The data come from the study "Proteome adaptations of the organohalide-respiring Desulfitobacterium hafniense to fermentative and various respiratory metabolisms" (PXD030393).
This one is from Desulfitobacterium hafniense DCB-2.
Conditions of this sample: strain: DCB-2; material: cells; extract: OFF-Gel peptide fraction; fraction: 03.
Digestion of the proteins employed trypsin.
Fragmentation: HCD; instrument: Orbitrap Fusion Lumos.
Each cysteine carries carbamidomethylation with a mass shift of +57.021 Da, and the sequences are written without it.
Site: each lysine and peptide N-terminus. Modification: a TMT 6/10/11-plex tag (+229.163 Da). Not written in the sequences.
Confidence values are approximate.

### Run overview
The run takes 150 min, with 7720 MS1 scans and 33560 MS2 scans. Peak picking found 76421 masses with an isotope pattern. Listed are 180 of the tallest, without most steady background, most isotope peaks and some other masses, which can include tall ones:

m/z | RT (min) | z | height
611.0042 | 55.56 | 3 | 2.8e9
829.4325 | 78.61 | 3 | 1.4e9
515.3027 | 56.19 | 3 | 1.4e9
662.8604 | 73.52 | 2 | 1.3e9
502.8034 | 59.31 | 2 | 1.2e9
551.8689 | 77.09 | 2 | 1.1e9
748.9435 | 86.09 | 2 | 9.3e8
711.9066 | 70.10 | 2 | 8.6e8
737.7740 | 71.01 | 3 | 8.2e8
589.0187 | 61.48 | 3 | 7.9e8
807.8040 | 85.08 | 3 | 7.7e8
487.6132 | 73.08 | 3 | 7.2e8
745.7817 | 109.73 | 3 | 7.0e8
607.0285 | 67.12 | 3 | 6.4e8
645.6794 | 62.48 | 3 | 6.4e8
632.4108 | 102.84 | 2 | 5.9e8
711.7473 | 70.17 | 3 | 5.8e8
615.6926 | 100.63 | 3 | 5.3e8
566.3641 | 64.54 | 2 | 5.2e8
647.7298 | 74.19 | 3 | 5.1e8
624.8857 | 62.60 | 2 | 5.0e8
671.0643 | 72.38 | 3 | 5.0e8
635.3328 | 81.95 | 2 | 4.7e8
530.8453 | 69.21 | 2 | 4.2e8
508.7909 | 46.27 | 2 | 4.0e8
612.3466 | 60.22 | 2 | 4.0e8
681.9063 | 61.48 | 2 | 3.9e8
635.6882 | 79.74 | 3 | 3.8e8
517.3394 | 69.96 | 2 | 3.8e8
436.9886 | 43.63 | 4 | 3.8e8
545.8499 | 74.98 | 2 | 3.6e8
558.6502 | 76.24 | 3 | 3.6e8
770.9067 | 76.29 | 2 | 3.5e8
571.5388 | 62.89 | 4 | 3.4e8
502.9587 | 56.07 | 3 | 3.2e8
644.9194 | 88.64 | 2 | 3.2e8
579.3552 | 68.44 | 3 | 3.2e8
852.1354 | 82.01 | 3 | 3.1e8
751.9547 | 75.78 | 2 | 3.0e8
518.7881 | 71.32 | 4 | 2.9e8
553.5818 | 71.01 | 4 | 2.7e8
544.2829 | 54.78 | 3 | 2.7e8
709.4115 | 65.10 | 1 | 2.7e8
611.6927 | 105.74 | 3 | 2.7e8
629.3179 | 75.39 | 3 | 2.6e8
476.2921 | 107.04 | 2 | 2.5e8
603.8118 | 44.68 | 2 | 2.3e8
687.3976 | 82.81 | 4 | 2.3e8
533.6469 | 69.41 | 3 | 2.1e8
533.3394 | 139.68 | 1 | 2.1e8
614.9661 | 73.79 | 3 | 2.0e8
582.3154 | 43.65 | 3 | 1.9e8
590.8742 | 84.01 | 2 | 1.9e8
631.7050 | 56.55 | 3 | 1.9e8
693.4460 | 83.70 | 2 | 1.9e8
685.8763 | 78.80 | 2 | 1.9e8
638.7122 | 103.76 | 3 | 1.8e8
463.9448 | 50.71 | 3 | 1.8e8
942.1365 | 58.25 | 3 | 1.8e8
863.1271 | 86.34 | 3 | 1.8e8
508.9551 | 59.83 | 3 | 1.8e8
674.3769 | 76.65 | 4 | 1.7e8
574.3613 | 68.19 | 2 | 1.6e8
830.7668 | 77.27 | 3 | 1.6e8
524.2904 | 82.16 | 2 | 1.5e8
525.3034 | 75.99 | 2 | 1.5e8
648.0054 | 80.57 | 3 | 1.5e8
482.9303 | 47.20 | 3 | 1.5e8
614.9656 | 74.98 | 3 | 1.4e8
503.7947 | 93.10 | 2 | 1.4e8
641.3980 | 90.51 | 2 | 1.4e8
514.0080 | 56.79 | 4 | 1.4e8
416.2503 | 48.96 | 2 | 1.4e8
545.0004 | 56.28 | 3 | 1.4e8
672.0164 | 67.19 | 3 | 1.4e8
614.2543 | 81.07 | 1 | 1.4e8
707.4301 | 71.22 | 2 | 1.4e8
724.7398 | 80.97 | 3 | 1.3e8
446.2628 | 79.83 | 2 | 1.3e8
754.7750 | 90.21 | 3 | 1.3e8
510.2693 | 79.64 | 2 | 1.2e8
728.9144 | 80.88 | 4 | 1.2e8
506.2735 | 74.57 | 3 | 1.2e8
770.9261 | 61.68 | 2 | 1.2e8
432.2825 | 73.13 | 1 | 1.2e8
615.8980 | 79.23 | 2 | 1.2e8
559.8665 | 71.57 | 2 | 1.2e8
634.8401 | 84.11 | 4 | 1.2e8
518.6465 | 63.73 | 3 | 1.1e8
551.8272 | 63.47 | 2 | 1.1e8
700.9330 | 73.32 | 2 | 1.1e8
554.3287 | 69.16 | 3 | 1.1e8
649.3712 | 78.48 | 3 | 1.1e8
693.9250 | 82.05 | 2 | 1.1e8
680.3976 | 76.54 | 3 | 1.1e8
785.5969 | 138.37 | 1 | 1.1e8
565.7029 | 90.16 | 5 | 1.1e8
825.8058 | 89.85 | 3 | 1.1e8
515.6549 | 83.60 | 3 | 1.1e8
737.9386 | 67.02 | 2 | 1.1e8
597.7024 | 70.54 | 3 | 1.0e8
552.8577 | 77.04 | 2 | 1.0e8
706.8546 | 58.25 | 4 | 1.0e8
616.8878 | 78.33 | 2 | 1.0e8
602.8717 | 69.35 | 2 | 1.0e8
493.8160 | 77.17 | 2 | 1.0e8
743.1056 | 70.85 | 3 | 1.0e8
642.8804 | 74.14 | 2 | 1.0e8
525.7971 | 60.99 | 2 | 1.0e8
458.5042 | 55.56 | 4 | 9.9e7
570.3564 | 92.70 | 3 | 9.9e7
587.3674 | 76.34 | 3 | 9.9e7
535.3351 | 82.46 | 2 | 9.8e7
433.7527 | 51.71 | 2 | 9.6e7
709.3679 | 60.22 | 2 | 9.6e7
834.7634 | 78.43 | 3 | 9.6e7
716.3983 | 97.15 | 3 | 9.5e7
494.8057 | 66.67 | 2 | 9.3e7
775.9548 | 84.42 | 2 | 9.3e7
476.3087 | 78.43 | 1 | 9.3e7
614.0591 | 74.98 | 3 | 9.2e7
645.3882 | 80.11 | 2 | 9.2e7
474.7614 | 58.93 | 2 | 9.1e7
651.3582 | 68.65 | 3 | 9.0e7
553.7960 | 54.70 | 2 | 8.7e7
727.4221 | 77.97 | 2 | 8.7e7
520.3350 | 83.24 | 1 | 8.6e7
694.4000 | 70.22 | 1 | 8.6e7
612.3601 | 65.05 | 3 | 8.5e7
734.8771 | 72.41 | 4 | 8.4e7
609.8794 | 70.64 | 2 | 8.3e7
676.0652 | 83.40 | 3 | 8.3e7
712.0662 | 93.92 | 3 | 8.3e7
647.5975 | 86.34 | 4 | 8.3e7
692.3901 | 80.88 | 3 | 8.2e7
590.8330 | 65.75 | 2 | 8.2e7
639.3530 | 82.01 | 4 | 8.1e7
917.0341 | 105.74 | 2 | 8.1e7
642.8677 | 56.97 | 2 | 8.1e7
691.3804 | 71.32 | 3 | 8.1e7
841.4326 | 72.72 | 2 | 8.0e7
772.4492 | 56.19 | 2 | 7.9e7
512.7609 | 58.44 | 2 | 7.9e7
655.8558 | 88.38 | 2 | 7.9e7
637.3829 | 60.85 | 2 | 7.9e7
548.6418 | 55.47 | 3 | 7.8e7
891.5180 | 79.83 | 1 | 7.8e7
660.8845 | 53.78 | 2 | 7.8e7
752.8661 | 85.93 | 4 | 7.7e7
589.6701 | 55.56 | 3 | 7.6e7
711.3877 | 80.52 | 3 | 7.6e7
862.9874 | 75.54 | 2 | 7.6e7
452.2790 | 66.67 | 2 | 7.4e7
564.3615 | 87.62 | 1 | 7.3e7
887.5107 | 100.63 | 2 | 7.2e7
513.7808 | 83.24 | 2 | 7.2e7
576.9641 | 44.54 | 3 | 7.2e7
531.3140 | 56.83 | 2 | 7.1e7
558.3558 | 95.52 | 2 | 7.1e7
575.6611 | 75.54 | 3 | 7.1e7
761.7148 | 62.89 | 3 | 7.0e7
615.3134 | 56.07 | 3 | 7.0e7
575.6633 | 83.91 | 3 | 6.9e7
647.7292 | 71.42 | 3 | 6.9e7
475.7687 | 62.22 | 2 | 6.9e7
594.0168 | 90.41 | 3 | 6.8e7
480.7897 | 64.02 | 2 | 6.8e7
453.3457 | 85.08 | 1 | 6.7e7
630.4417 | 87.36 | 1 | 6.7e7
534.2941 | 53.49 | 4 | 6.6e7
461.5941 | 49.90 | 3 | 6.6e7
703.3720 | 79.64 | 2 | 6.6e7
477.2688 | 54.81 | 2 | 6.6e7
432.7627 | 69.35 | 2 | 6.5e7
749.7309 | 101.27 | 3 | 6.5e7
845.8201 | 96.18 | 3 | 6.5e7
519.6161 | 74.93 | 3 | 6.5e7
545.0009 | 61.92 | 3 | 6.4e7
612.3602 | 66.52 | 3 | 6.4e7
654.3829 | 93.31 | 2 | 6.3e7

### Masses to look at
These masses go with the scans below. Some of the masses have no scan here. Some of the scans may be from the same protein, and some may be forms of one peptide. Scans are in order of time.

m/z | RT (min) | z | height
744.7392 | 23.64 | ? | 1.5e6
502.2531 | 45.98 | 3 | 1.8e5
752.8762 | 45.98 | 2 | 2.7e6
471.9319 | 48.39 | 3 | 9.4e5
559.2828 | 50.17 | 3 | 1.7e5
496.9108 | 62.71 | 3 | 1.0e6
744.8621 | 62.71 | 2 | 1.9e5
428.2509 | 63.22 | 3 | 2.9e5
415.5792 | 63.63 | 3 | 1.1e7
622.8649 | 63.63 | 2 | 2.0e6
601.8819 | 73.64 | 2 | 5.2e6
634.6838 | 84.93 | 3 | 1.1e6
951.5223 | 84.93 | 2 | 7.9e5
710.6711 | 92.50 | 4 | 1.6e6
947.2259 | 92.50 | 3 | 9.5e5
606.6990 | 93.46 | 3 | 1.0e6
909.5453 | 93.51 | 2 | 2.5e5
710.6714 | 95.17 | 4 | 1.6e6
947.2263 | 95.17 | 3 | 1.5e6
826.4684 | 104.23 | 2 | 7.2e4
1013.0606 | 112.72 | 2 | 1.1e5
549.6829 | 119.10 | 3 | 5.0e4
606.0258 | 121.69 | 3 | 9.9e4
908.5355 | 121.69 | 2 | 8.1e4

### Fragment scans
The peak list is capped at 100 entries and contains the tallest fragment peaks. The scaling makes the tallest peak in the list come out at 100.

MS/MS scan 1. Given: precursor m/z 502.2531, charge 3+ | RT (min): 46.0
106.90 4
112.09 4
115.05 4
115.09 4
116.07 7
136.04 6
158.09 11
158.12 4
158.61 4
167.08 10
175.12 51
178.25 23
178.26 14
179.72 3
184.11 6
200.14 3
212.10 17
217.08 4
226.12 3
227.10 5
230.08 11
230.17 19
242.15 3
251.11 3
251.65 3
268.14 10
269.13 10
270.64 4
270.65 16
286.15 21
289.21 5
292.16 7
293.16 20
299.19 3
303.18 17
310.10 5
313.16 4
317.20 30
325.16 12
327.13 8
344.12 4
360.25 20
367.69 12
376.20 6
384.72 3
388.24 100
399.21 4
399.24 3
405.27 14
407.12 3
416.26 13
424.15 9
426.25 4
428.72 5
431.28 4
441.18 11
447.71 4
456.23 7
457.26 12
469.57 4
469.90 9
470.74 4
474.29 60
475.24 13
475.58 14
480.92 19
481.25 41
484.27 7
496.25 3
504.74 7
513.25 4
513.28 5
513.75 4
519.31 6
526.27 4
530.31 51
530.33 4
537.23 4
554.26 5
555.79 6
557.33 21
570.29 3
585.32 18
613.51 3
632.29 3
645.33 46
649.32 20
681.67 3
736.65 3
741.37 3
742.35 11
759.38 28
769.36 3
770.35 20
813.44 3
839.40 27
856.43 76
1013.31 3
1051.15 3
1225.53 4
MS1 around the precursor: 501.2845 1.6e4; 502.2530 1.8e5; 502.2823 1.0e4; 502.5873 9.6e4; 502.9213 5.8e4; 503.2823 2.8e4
Annotation:
112.09 → imm R-NH3
158.09 → y1-NH3
175.12 → y1
184.11 → int. PN-CO
212.10 → int. PN
230.08 → int. ND
230.17 → intact tag
242.15 → int. IQ
286.15 → y2-NH3
289.21 → a1
303.18 → y2
317.20 → b1
327.13 → int. PND
344.12 → int. NDN
360.25 → a2
388.24 → b2
399.24 → y3-NH3
416.26 → y3
428.72 → y7^2+
441.18 → int. PNDN
474.29 → a3
480.92 → parent-CH4SO^3+
484.27 → b3-H2O
496.25 → parent-H2O^3+
513.28 → y4-NH3
530.31 → y4
554.26 → int. PNDNI
585.32 → b4-CH4SO
632.29 → b4-NH3
645.33 → y5
649.32 → b4
741.37 → y6-H2O
742.35 → y6-NH3
759.38 → y6
839.40 → y7-NH3
856.43 → y7
Interpretation: SANM[Oxidation]PNDNIQR (99%)
Protein: Probable transcriptional regulatory protein Dhaf_3629 (Dhaf_3629, B8FQV9)

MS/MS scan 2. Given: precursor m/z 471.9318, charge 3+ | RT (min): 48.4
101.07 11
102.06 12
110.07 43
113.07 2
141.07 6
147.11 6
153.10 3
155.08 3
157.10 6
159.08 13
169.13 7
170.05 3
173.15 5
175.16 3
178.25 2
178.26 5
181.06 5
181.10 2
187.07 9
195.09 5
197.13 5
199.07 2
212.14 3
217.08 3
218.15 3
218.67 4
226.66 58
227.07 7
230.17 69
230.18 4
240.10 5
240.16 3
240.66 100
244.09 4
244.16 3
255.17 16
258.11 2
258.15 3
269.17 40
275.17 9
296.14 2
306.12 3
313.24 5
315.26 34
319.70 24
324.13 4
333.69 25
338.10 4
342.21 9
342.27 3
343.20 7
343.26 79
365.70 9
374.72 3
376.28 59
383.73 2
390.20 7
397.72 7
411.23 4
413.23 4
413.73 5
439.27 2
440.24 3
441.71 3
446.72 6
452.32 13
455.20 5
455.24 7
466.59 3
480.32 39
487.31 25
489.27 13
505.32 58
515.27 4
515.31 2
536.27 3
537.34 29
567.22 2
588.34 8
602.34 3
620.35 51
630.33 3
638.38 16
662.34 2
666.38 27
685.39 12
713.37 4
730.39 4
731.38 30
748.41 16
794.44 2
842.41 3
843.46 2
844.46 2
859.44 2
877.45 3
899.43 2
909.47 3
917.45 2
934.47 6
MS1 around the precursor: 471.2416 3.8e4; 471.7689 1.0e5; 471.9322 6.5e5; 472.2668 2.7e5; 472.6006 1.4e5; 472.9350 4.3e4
Annotation:
101.07 → imm Q
102.06 → imm E
110.07 → imm H
159.08 → int. GE-CO
187.07 → int. GE
195.09 → int. HG
230.17 → intact tag
240.10 → int. EQ-H2O
240.66 → b2^2+
244.09 → int. QD
244.16 → y2-H2O^2+
258.11 → int. EQ
269.17 → b3^2+
306.12 → int. HGE-H2O
315.26 → a1
324.13 → int. HGE
333.69 → b4^2+
343.26 → b1
365.70 → y4-H2O^2+
376.28 → y1
397.72 → b5^2+
446.72 → b6-NH3^2+
452.32 → a2
455.24 → b6^2+
480.32 → b2
487.31 → y2-H2O
505.32 → y2
536.27 → y7^2+
537.34 → b3
602.34 → y3-H2O
620.35 → y3
638.38 → a4
666.38 → b4
730.39 → y4-H2O
731.38 → y4-NH3
748.41 → y4
794.44 → b5
859.44 → y5-H2O
877.45 → y5
909.47 → b6
917.45 → y6-NH3
934.47 → y6
Interpretation: IHGEQDEK (99%)
Protein: Putative 2-succinyl-6-hydroxy-2,4-cyclohexadiene-1-carboxylate synthase (menH, B8FTY9)

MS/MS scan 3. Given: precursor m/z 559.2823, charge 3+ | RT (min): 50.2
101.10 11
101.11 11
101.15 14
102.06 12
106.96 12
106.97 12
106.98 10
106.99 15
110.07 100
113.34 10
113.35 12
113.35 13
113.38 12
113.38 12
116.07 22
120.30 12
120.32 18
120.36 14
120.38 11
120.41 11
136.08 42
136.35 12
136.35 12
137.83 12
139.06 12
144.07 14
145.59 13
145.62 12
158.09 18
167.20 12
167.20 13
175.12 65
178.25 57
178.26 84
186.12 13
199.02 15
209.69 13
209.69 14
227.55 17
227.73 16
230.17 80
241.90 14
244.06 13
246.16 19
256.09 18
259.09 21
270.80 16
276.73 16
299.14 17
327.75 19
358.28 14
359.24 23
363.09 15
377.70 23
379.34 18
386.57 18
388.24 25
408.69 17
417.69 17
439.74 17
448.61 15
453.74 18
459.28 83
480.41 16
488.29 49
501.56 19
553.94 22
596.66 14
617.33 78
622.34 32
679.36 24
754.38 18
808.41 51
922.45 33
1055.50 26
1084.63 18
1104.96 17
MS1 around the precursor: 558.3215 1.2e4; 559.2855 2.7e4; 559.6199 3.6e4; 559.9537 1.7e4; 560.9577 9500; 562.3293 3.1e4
Annotation:
102.06 → imm E
110.07 → imm H
136.08 → imm Y
158.09 → y1-NH3
175.12 → y1
230.17 → intact tag
246.16 → y2
359.24 → y3
377.70 → y6^2+
388.24 → b2
459.28 → b3
488.29 → y4
617.33 → y5
622.34 → b4
679.36 → b5
754.38 → y6
808.41 → b6
922.45 → b7
Interpretation: SAAYGENHEEIAR (99%)
Protein: UDP-N-acetylmuramate--L-alanine ligase (murC, Q24ZG1)

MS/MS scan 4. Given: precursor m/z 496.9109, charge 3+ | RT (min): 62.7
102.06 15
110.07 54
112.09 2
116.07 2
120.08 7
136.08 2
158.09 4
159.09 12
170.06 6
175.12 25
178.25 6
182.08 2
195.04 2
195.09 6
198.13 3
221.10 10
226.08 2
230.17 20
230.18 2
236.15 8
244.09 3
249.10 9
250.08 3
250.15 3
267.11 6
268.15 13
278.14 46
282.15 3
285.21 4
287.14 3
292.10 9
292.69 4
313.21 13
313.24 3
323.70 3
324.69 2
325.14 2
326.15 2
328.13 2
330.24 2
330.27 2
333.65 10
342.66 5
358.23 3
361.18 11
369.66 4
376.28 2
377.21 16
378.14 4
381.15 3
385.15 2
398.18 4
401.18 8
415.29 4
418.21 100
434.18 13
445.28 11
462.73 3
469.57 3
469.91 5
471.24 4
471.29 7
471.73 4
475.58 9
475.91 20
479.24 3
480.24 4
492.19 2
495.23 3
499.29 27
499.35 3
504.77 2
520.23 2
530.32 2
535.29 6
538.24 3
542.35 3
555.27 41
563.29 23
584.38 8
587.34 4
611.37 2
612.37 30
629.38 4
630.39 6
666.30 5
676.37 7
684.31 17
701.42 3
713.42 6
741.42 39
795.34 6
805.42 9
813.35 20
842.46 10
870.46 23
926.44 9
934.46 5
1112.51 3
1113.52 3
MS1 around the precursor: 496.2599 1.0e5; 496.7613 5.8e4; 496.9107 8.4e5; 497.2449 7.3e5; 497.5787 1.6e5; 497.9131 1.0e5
Annotation:
102.06 → imm E
110.07 → imm H
112.09 → imm R-NH3
158.09 → y1-NH3
159.09 → imm W
175.12 → y1
195.09 → int. HG
226.08 → int. GGE-H2O
230.17 → intact tag
244.09 → int. GGE
249.10 → int. EH-H2O
267.11 → int. EH
278.14 → y5^2+
287.14 → y2-NH3
333.65 → y6-H2O^2+
342.66 → y6^2+
361.18 → y3
377.21 → b1
381.15 → int. EHGG
398.18 → y7-H2O^2+
401.18 → y4-NH3
418.21 → y4
475.58 → parent-CH4SO^3+
499.29 → b2-CH4SO
535.29 → a2
538.24 → y5-NH3
555.27 → y5
563.29 → b2
612.37 → b3-CH4SO
666.30 → y6-H2O
676.37 → b3
684.31 → y6
741.42 → b4-CH4SO
795.34 → y7-H2O
805.42 → b4
813.35 → y7
870.46 → b5-CH4SO
926.44 → y8
934.46 → b5
1112.51 → y9
1113.52 → y9 iso1
Interpretation: M[Oxidation]WLEEHGGER (99%)
Protein: 4Fe-4S ferredoxin-type domain-containing protein (Dhaf_4528, B8FWN1)

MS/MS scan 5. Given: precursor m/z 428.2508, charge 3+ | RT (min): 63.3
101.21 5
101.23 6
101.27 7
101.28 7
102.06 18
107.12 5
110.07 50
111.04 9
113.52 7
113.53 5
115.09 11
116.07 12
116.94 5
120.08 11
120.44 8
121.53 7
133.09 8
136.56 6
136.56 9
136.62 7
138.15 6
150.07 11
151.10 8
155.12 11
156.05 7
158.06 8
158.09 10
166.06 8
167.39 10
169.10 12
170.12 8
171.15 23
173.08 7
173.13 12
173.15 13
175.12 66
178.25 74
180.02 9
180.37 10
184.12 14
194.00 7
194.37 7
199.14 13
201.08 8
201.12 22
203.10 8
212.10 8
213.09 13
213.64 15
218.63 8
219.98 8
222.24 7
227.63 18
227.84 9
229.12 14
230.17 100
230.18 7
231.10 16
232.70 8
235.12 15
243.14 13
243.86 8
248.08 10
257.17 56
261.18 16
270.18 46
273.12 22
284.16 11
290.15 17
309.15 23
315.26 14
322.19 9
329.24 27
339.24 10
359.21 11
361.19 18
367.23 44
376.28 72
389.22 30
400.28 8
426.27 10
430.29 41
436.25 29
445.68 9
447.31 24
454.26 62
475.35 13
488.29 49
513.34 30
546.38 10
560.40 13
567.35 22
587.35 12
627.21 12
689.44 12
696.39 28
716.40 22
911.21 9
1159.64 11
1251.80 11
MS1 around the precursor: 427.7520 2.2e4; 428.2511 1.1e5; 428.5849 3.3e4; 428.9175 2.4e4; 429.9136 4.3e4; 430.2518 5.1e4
Annotation:
102.06 → imm E
110.07 → imm H
158.09 → y1-NH3
175.12 → y1
184.12 → b1^2+
218.63 → b2-H2O^2+
227.63 → b2^2+
230.17 → intact tag
273.12 → y2-NH3
290.15 → y2
339.24 → a1
367.23 → b1
389.22 → y3
426.27 → a2
436.25 → b2-H2O
454.26 → b2
488.29 → y4
567.35 → b3
587.35 → y5
696.39 → b4
716.40 → y6
Interpretation: HSIEVVVDR (99%)
Protein: UvrABC system protein A (uvrA, B8FYX7)

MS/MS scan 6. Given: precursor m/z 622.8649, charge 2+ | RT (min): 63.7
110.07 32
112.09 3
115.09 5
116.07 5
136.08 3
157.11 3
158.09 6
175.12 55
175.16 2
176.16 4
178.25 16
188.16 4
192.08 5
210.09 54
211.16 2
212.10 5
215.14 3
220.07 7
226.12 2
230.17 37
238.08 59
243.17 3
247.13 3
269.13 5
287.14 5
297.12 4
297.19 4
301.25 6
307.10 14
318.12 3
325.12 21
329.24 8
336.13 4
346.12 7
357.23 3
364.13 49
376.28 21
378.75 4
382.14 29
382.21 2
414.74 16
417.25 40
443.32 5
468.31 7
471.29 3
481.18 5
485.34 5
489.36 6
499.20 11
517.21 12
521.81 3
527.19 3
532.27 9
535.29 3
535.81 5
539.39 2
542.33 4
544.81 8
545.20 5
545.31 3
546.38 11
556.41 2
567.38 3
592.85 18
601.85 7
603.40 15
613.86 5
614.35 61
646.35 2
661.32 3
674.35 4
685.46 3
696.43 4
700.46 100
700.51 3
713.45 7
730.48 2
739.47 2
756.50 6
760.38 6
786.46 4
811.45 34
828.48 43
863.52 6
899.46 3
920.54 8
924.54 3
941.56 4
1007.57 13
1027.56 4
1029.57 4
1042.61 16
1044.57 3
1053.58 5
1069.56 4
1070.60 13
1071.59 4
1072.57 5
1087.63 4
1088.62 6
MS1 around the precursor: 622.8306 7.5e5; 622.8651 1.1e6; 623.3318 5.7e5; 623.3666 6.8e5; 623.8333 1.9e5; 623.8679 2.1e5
Annotation:
112.09 → imm R-NH3
157.11 → y1-H2O
158.09 → y1-NH3
175.12 → y1
230.17 → intact tag
287.14 → y2-NH3
301.25 → a1
329.24 → b1
357.23 → b4^2+
414.74 → b5^2+
417.25 → y3
468.31 → b2-NH3
485.34 → b2
532.27 → y4
535.81 → b7^2+
556.41 → a3
567.38 → b3-NH3
613.86 → parent-H2O^2+
614.35 → parent-NH3^2+
661.32 → y5
685.46 → a4
696.43 → b4-NH3
713.45 → b4
760.38 → y6
811.45 → b5-NH3
828.48 → b5
899.46 → y7-NH3
924.54 → b6-NH3
941.56 → b6
1042.61 → a7
1053.58 → b7-NH3
1070.60 → b7
Interpretation: VRVEDLER (99%)
Protein: Aminotransferase (Dhaf_2403, B8FTJ7)

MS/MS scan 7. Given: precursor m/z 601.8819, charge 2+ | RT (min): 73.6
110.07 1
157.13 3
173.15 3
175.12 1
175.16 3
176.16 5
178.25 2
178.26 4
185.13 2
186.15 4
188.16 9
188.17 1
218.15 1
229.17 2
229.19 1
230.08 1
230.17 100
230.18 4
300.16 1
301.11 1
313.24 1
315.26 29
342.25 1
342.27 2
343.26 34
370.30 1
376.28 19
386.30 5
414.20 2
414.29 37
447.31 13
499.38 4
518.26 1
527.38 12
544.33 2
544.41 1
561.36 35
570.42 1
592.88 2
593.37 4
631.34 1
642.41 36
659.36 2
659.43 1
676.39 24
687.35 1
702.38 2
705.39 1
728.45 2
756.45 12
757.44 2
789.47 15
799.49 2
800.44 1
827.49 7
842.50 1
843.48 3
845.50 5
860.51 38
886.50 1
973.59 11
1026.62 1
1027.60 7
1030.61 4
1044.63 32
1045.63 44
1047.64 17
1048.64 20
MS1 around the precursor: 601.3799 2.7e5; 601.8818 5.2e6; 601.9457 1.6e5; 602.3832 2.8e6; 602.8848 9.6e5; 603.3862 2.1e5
Annotation:
157.13 → int. AI-CO
185.13 → int. AI
230.08 → int. DN
230.17 → intact tag
300.16 → int. AID
301.11 → int. DNA
315.26 → a1
343.26 → b1
376.28 → y1
386.30 → a2
414.20 → int. AIDN
414.29 → b2
447.31 → y2
499.38 → a3
527.38 → b3
544.33 → y3-NH3
561.36 → y3
592.88 → parent-H2O^2+
593.37 → parent-NH3^2+
642.41 → b4
659.36 → y4-NH3
676.39 → y4
728.45 → a5
756.45 → b5
789.47 → y5
799.49 → a6
827.49 → b6
842.50 → y6-H2O
843.48 → y6-NH3
860.51 → y6
Interpretation: IAIDNAK (99%)
Protein: Probable transcriptional regulatory protein Dhaf_3629 (Dhaf_3629, B8FQV9)

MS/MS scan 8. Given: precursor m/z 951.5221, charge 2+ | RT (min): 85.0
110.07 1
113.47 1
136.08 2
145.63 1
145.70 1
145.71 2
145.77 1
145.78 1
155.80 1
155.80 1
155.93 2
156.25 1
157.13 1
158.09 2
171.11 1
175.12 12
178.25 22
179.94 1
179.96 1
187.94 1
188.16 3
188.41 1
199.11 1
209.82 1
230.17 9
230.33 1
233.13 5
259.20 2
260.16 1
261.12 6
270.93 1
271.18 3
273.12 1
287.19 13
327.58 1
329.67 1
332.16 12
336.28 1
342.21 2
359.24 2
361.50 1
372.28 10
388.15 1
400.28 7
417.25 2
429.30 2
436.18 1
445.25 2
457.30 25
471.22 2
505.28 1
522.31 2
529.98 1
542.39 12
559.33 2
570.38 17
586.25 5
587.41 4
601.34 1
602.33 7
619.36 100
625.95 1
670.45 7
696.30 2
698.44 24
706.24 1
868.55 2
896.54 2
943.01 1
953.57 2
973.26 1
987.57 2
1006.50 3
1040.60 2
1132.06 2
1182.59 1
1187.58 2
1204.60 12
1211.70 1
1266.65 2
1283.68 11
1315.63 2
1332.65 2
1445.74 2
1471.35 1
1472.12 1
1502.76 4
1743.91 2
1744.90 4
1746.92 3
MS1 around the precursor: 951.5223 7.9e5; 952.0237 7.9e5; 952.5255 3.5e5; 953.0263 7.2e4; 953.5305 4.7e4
Annotation:
136.08 → imm Y
158.09 → y1-NH3
171.11 → int. IG
175.12 → y1
199.11 → int. PT
230.17 → intact tag
233.13 → int. PY-CO
259.20 → a1
261.12 → int. PY
271.18 → y2-NH3
273.12 → int. GSQ
287.19 → b1
332.16 → int. PYA
342.21 → y3-NH3
359.24 → y3
372.28 → a2
388.15 → int. GSQD
400.28 → b2
429.30 → a3
445.25 → int. PYAL
457.30 → b3
471.22 → int. PTGSQ
505.28 → y4-NH3
522.31 → y4
542.39 → a4
570.38 → b4
586.25 → int. PTGSQD
602.33 → y5-NH3
619.36 → y5
670.45 → a5
698.44 → b5
868.55 → a7
896.54 → b7
943.01 → parent-NH3^2+
953.57 → b8
1006.50 → y9
1040.60 → b9
1187.58 → y11-NH3
1204.60 → y11
1266.65 → b11-NH3
1283.68 → b11
1315.63 → y12-NH3
1332.65 → y12
1445.74 → y13
1502.76 → y14
Interpretation: GIGIQPTGSQDPYALR (99%)
Protein: Glycine--tRNA ligase beta subunit (glyS, B8FUJ0)

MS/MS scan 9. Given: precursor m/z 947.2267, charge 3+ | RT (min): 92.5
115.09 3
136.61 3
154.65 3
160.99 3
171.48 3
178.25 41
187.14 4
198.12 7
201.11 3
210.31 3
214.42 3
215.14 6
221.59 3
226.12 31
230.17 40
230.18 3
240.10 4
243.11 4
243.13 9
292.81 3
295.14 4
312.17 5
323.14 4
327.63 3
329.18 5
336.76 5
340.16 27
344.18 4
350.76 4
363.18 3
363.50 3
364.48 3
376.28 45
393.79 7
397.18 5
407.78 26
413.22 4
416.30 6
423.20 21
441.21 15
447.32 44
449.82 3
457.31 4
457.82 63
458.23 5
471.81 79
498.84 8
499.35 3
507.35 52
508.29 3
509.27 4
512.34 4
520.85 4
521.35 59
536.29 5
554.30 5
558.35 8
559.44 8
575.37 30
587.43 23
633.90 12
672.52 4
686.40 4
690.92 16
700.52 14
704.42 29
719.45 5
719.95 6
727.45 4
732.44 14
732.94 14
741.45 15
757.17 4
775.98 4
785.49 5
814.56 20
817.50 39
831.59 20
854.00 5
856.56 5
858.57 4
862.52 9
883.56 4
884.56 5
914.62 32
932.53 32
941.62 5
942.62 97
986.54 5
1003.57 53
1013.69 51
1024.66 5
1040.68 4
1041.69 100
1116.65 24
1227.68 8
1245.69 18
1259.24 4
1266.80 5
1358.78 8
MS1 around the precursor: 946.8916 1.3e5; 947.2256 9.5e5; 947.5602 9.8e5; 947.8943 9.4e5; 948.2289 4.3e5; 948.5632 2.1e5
Annotation:
187.14 → int. TI-CO
198.12 → int. PQ-CO
215.14 → int. TI
226.12 → int. PQ
230.17 → intact tag
243.11 → int. NQ
243.13 → int. IE
329.18 → int. NTI
340.16 → int. PQN
344.18 → int. TIE
350.76 → b2^2+
376.28 → y1
407.78 → b3^2+
441.21 → int. PQNT
447.32 → y2
458.23 → int. NTIE
471.81 → b4^2+
512.34 → b5-H2O^2+
521.35 → b5^2+
554.30 → int. PQNTI
558.35 → y3-NH3
559.44 → a1
575.37 → y3
587.43 → b1
633.90 → b7^2+
672.52 → a2
686.40 → y4-H2O
690.92 → b8^2+
700.52 → b2
704.42 → y4
732.44 → b9-H2O^2+
732.94 → b9-NH3^2+
741.45 → b9^2+
814.56 → b3
817.50 → y5
854.00 → b11-NH3^2+
862.52 → b11^2+
914.62 → a4
932.53 → y6
942.62 → b4
986.54 → y7-NH3
1003.57 → y7
1013.69 → a5
1024.66 → b5-NH3
1041.69 → b5
1116.65 → y8
1227.68 → y9-H2O
1245.69 → y9
1266.80 → b7
1358.78 → y10
Interpretation: KINQVPQNTIEIADLEQAK (99%)
Protein: Probable transcriptional regulatory protein Dhaf_3629 (Dhaf_3629, B8FQV9)

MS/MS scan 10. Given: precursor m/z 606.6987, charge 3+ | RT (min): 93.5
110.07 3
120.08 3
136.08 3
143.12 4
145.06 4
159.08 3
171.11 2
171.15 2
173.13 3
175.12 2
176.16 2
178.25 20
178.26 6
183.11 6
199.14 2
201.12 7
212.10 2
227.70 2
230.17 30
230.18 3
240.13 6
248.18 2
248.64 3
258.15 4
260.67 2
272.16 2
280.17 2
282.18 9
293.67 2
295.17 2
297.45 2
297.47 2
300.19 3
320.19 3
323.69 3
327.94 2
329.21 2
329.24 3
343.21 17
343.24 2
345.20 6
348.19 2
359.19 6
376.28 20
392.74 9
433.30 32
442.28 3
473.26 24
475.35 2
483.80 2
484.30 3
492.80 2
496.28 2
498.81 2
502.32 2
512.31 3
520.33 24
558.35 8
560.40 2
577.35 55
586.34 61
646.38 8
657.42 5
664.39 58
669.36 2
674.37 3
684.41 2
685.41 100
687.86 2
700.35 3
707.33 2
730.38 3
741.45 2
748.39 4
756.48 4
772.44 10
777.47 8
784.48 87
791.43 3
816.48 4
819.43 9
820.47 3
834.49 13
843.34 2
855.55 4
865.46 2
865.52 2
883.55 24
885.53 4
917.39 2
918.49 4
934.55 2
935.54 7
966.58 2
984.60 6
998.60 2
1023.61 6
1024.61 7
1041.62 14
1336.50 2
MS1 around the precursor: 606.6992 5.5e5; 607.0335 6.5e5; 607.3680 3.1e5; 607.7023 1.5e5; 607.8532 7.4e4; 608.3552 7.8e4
Annotation:
143.12 → int. GL-CO
145.06 → int. SG
159.08 → int. TG
171.11 → int. GL
171.15 → int. VV-CO
173.13 → int. VT-CO
183.11 → int. VT-H2O
199.14 → int. VV
201.12 → int. VT
230.17 → intact tag
240.13 → int. VTG-H2O
258.15 → int. VTG
260.67 → y3^2+
272.16 → int. TGL
280.17 → y4-H2O^2+
282.18 → int. VVT-H2O
300.19 → int. VVT
323.69 → y5-H2O^2+
345.20 → b1
359.19 → int. TGLS
376.28 → y1
433.30 → y2
473.26 → b2
502.32 → y3-H2O
520.33 → y3
558.35 → a3
577.35 → y4
586.34 → b3
646.38 → y5-H2O
657.42 → a4
664.39 → y5
685.41 → b4
756.48 → a5
777.47 → y6
784.48 → b5
816.48 → y7-H2O
834.49 → y7
855.55 → a6
883.55 → b6
935.54 → y8
966.58 → b7-H2O
984.60 → b7
1023.61 → b8-H2O
1024.61 → b8-H2O iso1
1041.62 → b8
Interpretation: DQLVVVTGLSGSGK (99%)
Protein: UvrABC system protein A (uvrA, B8FYX7)

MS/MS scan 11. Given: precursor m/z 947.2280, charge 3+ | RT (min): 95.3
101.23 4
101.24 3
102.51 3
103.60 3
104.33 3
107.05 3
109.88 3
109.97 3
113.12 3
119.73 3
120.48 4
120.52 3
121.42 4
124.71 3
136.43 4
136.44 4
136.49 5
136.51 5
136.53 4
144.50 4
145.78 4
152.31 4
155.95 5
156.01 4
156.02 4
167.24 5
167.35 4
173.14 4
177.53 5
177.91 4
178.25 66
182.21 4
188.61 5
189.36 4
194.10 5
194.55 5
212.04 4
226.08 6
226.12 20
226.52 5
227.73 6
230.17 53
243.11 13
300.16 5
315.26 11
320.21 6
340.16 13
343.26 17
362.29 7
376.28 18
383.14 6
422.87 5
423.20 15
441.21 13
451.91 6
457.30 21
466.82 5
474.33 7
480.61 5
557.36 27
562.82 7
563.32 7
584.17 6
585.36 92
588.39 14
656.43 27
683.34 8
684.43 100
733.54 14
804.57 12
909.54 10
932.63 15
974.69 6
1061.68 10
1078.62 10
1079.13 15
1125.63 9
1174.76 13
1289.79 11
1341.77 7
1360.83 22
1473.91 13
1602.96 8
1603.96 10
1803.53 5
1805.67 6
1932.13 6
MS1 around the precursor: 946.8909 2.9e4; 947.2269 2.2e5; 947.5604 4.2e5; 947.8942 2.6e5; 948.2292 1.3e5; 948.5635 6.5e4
Annotation:
226.12 → int. PQ
230.17 → intact tag
243.11 → int. NQ
300.16 → int. IAD
315.26 → a1
340.16 → int. PQN
343.26 → b1
376.28 → y1
441.21 → int. PQNT
457.30 → b2
466.82 → y4^2+
557.36 → a3
585.36 → b3
656.43 → a4
683.34 → int. PQNTIE
684.43 → b4
733.54 → y2
804.57 → y3
909.54 → b6
932.63 → y4
1061.68 → y5
1078.62 → y15^2+
1079.13 → y15^2+ iso1
1174.76 → y6
1289.79 → y7
1360.83 → y8
1473.91 → y9
1602.96 → y10
1603.96 → y10 iso1
Interpretation: INQVPQNTIEIADLEQAKK (99%)
Protein: Probable transcriptional regulatory protein Dhaf_3629 (Dhaf_3629, B8FQV9)

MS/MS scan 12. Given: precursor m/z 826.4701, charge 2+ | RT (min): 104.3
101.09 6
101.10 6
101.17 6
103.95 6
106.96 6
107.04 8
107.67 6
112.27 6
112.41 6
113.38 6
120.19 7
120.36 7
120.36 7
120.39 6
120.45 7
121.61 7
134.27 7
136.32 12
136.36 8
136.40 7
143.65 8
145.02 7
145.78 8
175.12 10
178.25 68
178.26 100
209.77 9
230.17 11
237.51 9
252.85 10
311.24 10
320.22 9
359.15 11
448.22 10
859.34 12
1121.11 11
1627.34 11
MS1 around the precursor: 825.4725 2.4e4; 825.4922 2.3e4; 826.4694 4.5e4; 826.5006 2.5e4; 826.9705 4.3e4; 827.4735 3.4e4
Annotation: none
Interpretation: unidentified

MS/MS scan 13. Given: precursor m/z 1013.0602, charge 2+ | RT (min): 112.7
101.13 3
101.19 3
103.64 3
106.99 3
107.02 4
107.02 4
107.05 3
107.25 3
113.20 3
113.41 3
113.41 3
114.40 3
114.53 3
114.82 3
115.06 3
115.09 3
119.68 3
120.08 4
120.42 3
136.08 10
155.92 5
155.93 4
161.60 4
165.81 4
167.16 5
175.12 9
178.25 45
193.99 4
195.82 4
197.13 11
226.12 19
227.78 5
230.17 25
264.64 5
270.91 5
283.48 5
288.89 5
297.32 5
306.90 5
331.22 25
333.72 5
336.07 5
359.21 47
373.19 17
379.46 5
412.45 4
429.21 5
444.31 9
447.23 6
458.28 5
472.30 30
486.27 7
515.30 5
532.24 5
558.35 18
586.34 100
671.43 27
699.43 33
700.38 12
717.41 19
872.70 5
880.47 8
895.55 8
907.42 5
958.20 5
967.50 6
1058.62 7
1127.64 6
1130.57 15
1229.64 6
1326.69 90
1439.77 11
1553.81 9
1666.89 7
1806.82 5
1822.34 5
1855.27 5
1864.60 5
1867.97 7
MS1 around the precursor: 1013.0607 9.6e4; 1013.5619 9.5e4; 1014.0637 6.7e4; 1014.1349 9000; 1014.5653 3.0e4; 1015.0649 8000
Annotation:
120.08 → imm F
136.08 → imm Y
175.12 → y1
197.13 → int. PV
226.12 → int. PQ
230.17 → intact tag
331.22 → a1
359.21 → b1
373.19 → int. PQF
444.31 → a2
447.23 → int. PVYS
472.30 → b2
486.27 → int. PQFL
558.35 → a3
586.34 → b3
671.43 → a4
699.43 → b4
700.38 → y6-NH3
717.41 → y6
880.47 → y7
895.55 → b6
967.50 → y8
1058.62 → b7
1127.64 → b8-H2O
1130.57 → y9
1229.64 → y10
1326.69 → y11
1439.77 → y12
1553.81 → y13
1666.89 → y14
Interpretation: ELNIPVYSYPQFLGR (99%)
Protein: UDP-N-acetylmuramate--L-alanine ligase (murC, Q24ZG1)

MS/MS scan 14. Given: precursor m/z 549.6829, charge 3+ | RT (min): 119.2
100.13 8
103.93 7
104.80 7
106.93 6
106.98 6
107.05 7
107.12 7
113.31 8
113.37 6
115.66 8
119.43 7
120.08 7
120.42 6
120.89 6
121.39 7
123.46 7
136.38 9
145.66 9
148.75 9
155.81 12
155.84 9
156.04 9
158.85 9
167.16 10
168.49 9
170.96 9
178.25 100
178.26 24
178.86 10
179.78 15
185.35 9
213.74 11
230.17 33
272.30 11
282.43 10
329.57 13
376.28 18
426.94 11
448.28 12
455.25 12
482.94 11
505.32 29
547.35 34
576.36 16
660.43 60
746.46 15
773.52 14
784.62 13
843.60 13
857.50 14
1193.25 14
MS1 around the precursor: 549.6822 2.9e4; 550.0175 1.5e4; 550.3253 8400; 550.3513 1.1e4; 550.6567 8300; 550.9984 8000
Annotation:
120.08 → imm F
230.17 → intact tag
376.28 → y1
448.28 → b2
505.32 → y2
547.35 → b3
576.36 → y3
660.43 → b4
746.46 → y5
773.52 → b5
857.50 → y6-NH3
Interpretation: FAVLIQGLAEK (99%)
Protein: Glycine--tRNA ligase beta subunit (glyS, B8FUJ0)

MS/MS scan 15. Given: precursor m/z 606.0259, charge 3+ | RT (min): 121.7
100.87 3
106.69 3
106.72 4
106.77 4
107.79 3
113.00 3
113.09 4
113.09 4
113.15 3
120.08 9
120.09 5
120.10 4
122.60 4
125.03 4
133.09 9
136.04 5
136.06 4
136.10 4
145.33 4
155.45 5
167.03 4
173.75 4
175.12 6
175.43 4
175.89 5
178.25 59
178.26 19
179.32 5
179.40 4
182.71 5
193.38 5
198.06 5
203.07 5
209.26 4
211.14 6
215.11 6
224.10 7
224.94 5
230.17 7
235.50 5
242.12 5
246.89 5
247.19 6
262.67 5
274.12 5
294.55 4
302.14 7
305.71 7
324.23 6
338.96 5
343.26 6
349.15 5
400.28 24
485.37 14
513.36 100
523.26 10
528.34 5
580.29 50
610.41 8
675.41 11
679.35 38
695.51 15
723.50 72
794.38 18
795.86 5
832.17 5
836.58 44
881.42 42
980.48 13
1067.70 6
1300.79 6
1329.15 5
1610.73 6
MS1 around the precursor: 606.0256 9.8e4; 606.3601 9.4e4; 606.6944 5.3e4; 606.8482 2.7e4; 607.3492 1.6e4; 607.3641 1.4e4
Annotation:
120.08 → imm F
175.12 → y1
203.07 → int. SD
211.14 → int. IP
215.11 → y2-NH3
230.17 → intact tag
302.14 → int. VSD
324.23 → int. IPL
343.26 → b1
349.15 → int. GGSF
400.28 → b2
485.37 → a3
513.36 → b3
523.26 → y5
580.29 → y6
610.41 → b4
679.35 → y7
695.51 → a5
723.50 → b5
794.38 → y8
836.58 → b6
881.42 → y9
980.48 → y10
Interpretation: LGIPLLVSDVGGSFGR (99%)
Protein: Probable chemoreceptor glutamine deamidase CheD (cheD, B8FTP6)

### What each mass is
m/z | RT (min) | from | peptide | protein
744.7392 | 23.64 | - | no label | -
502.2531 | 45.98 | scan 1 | SANM[Oxidation]PNDNIQR | Dhaf_3629
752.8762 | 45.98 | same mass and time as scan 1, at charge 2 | SANM[Oxidation]PNDNIQR | Dhaf_3629
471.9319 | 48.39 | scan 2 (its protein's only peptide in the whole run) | IHGEQDEK | menH (rests on one peptide)
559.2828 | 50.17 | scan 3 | SAAYGENHEEIAR | murC
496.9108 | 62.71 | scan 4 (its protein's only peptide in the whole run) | M[Oxidation]WLEEHGGER | 4Fe-4S ferredoxin-type domain-containing protein (B8FWN1) (rests on one peptide)
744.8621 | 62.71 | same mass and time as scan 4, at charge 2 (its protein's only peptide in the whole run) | M[Oxidation]WLEEHGGER | 4Fe-4S ferredoxin-type domain-containing protein (B8FWN1) (rests on one peptide)
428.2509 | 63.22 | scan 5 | HSIEVVVDR | uvrA
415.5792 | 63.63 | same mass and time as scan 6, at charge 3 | VRVEDLER | Aminotransferase (B8FTJ7)
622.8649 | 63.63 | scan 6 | VRVEDLER | Aminotransferase (B8FTJ7)
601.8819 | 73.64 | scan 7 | IAIDNAK | Dhaf_3629
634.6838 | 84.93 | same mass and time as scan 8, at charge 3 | GIGIQPTGSQDPYALR | glyS
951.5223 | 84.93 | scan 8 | GIGIQPTGSQDPYALR | glyS
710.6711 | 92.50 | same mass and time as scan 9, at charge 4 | KINQVPQNTIEIADLEQAK | Dhaf_3629
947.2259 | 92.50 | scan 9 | KINQVPQNTIEIADLEQAK | Dhaf_3629
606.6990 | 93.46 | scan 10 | DQLVVVTGLSGSGK | uvrA
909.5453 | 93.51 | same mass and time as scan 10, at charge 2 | DQLVVVTGLSGSGK | uvrA
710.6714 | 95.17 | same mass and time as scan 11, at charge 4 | INQVPQNTIEIADLEQAKK | Dhaf_3629
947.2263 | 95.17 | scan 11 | INQVPQNTIEIADLEQAKK | Dhaf_3629
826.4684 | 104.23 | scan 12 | no label | -
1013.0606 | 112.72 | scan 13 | ELNIPVYSYPQFLGR | murC
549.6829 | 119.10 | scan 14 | FAVLIQGLAEK | glyS
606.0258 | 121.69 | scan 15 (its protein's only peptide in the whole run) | LGIPLLVSDVGGSFGR | cheD (rests on one peptide)
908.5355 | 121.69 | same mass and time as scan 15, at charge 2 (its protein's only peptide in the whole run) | LGIPLLVSDVGGSFGR | cheD (rests on one peptide)

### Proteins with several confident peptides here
- Scans 1, 7, 9 and 11: 4 peptides of Probable transcriptional regulatory protein Dhaf_3629 (Dhaf_3629, B8FQV9). These scans cover residues 51-68 and 200-219 of its 252 residues.
- Scans 3 and 13: 2 peptides of UDP-N-acetylmuramate--L-alanine ligase (murC, Q24ZG1). These scans cover residues 69-81 and 84-98 of its 449 residues.
- Scans 5 and 10: 2 peptides of UvrABC system protein A (uvrA, B8FYX7). These scans cover residues 26-39 and 200-208 of its 940 residues.
- Scans 8 and 14: 2 peptides of Glycine--tRNA ligase beta subunit (glyS, B8FUJ0). These scans cover residues 53-63 and 466-481 of its 690 residues.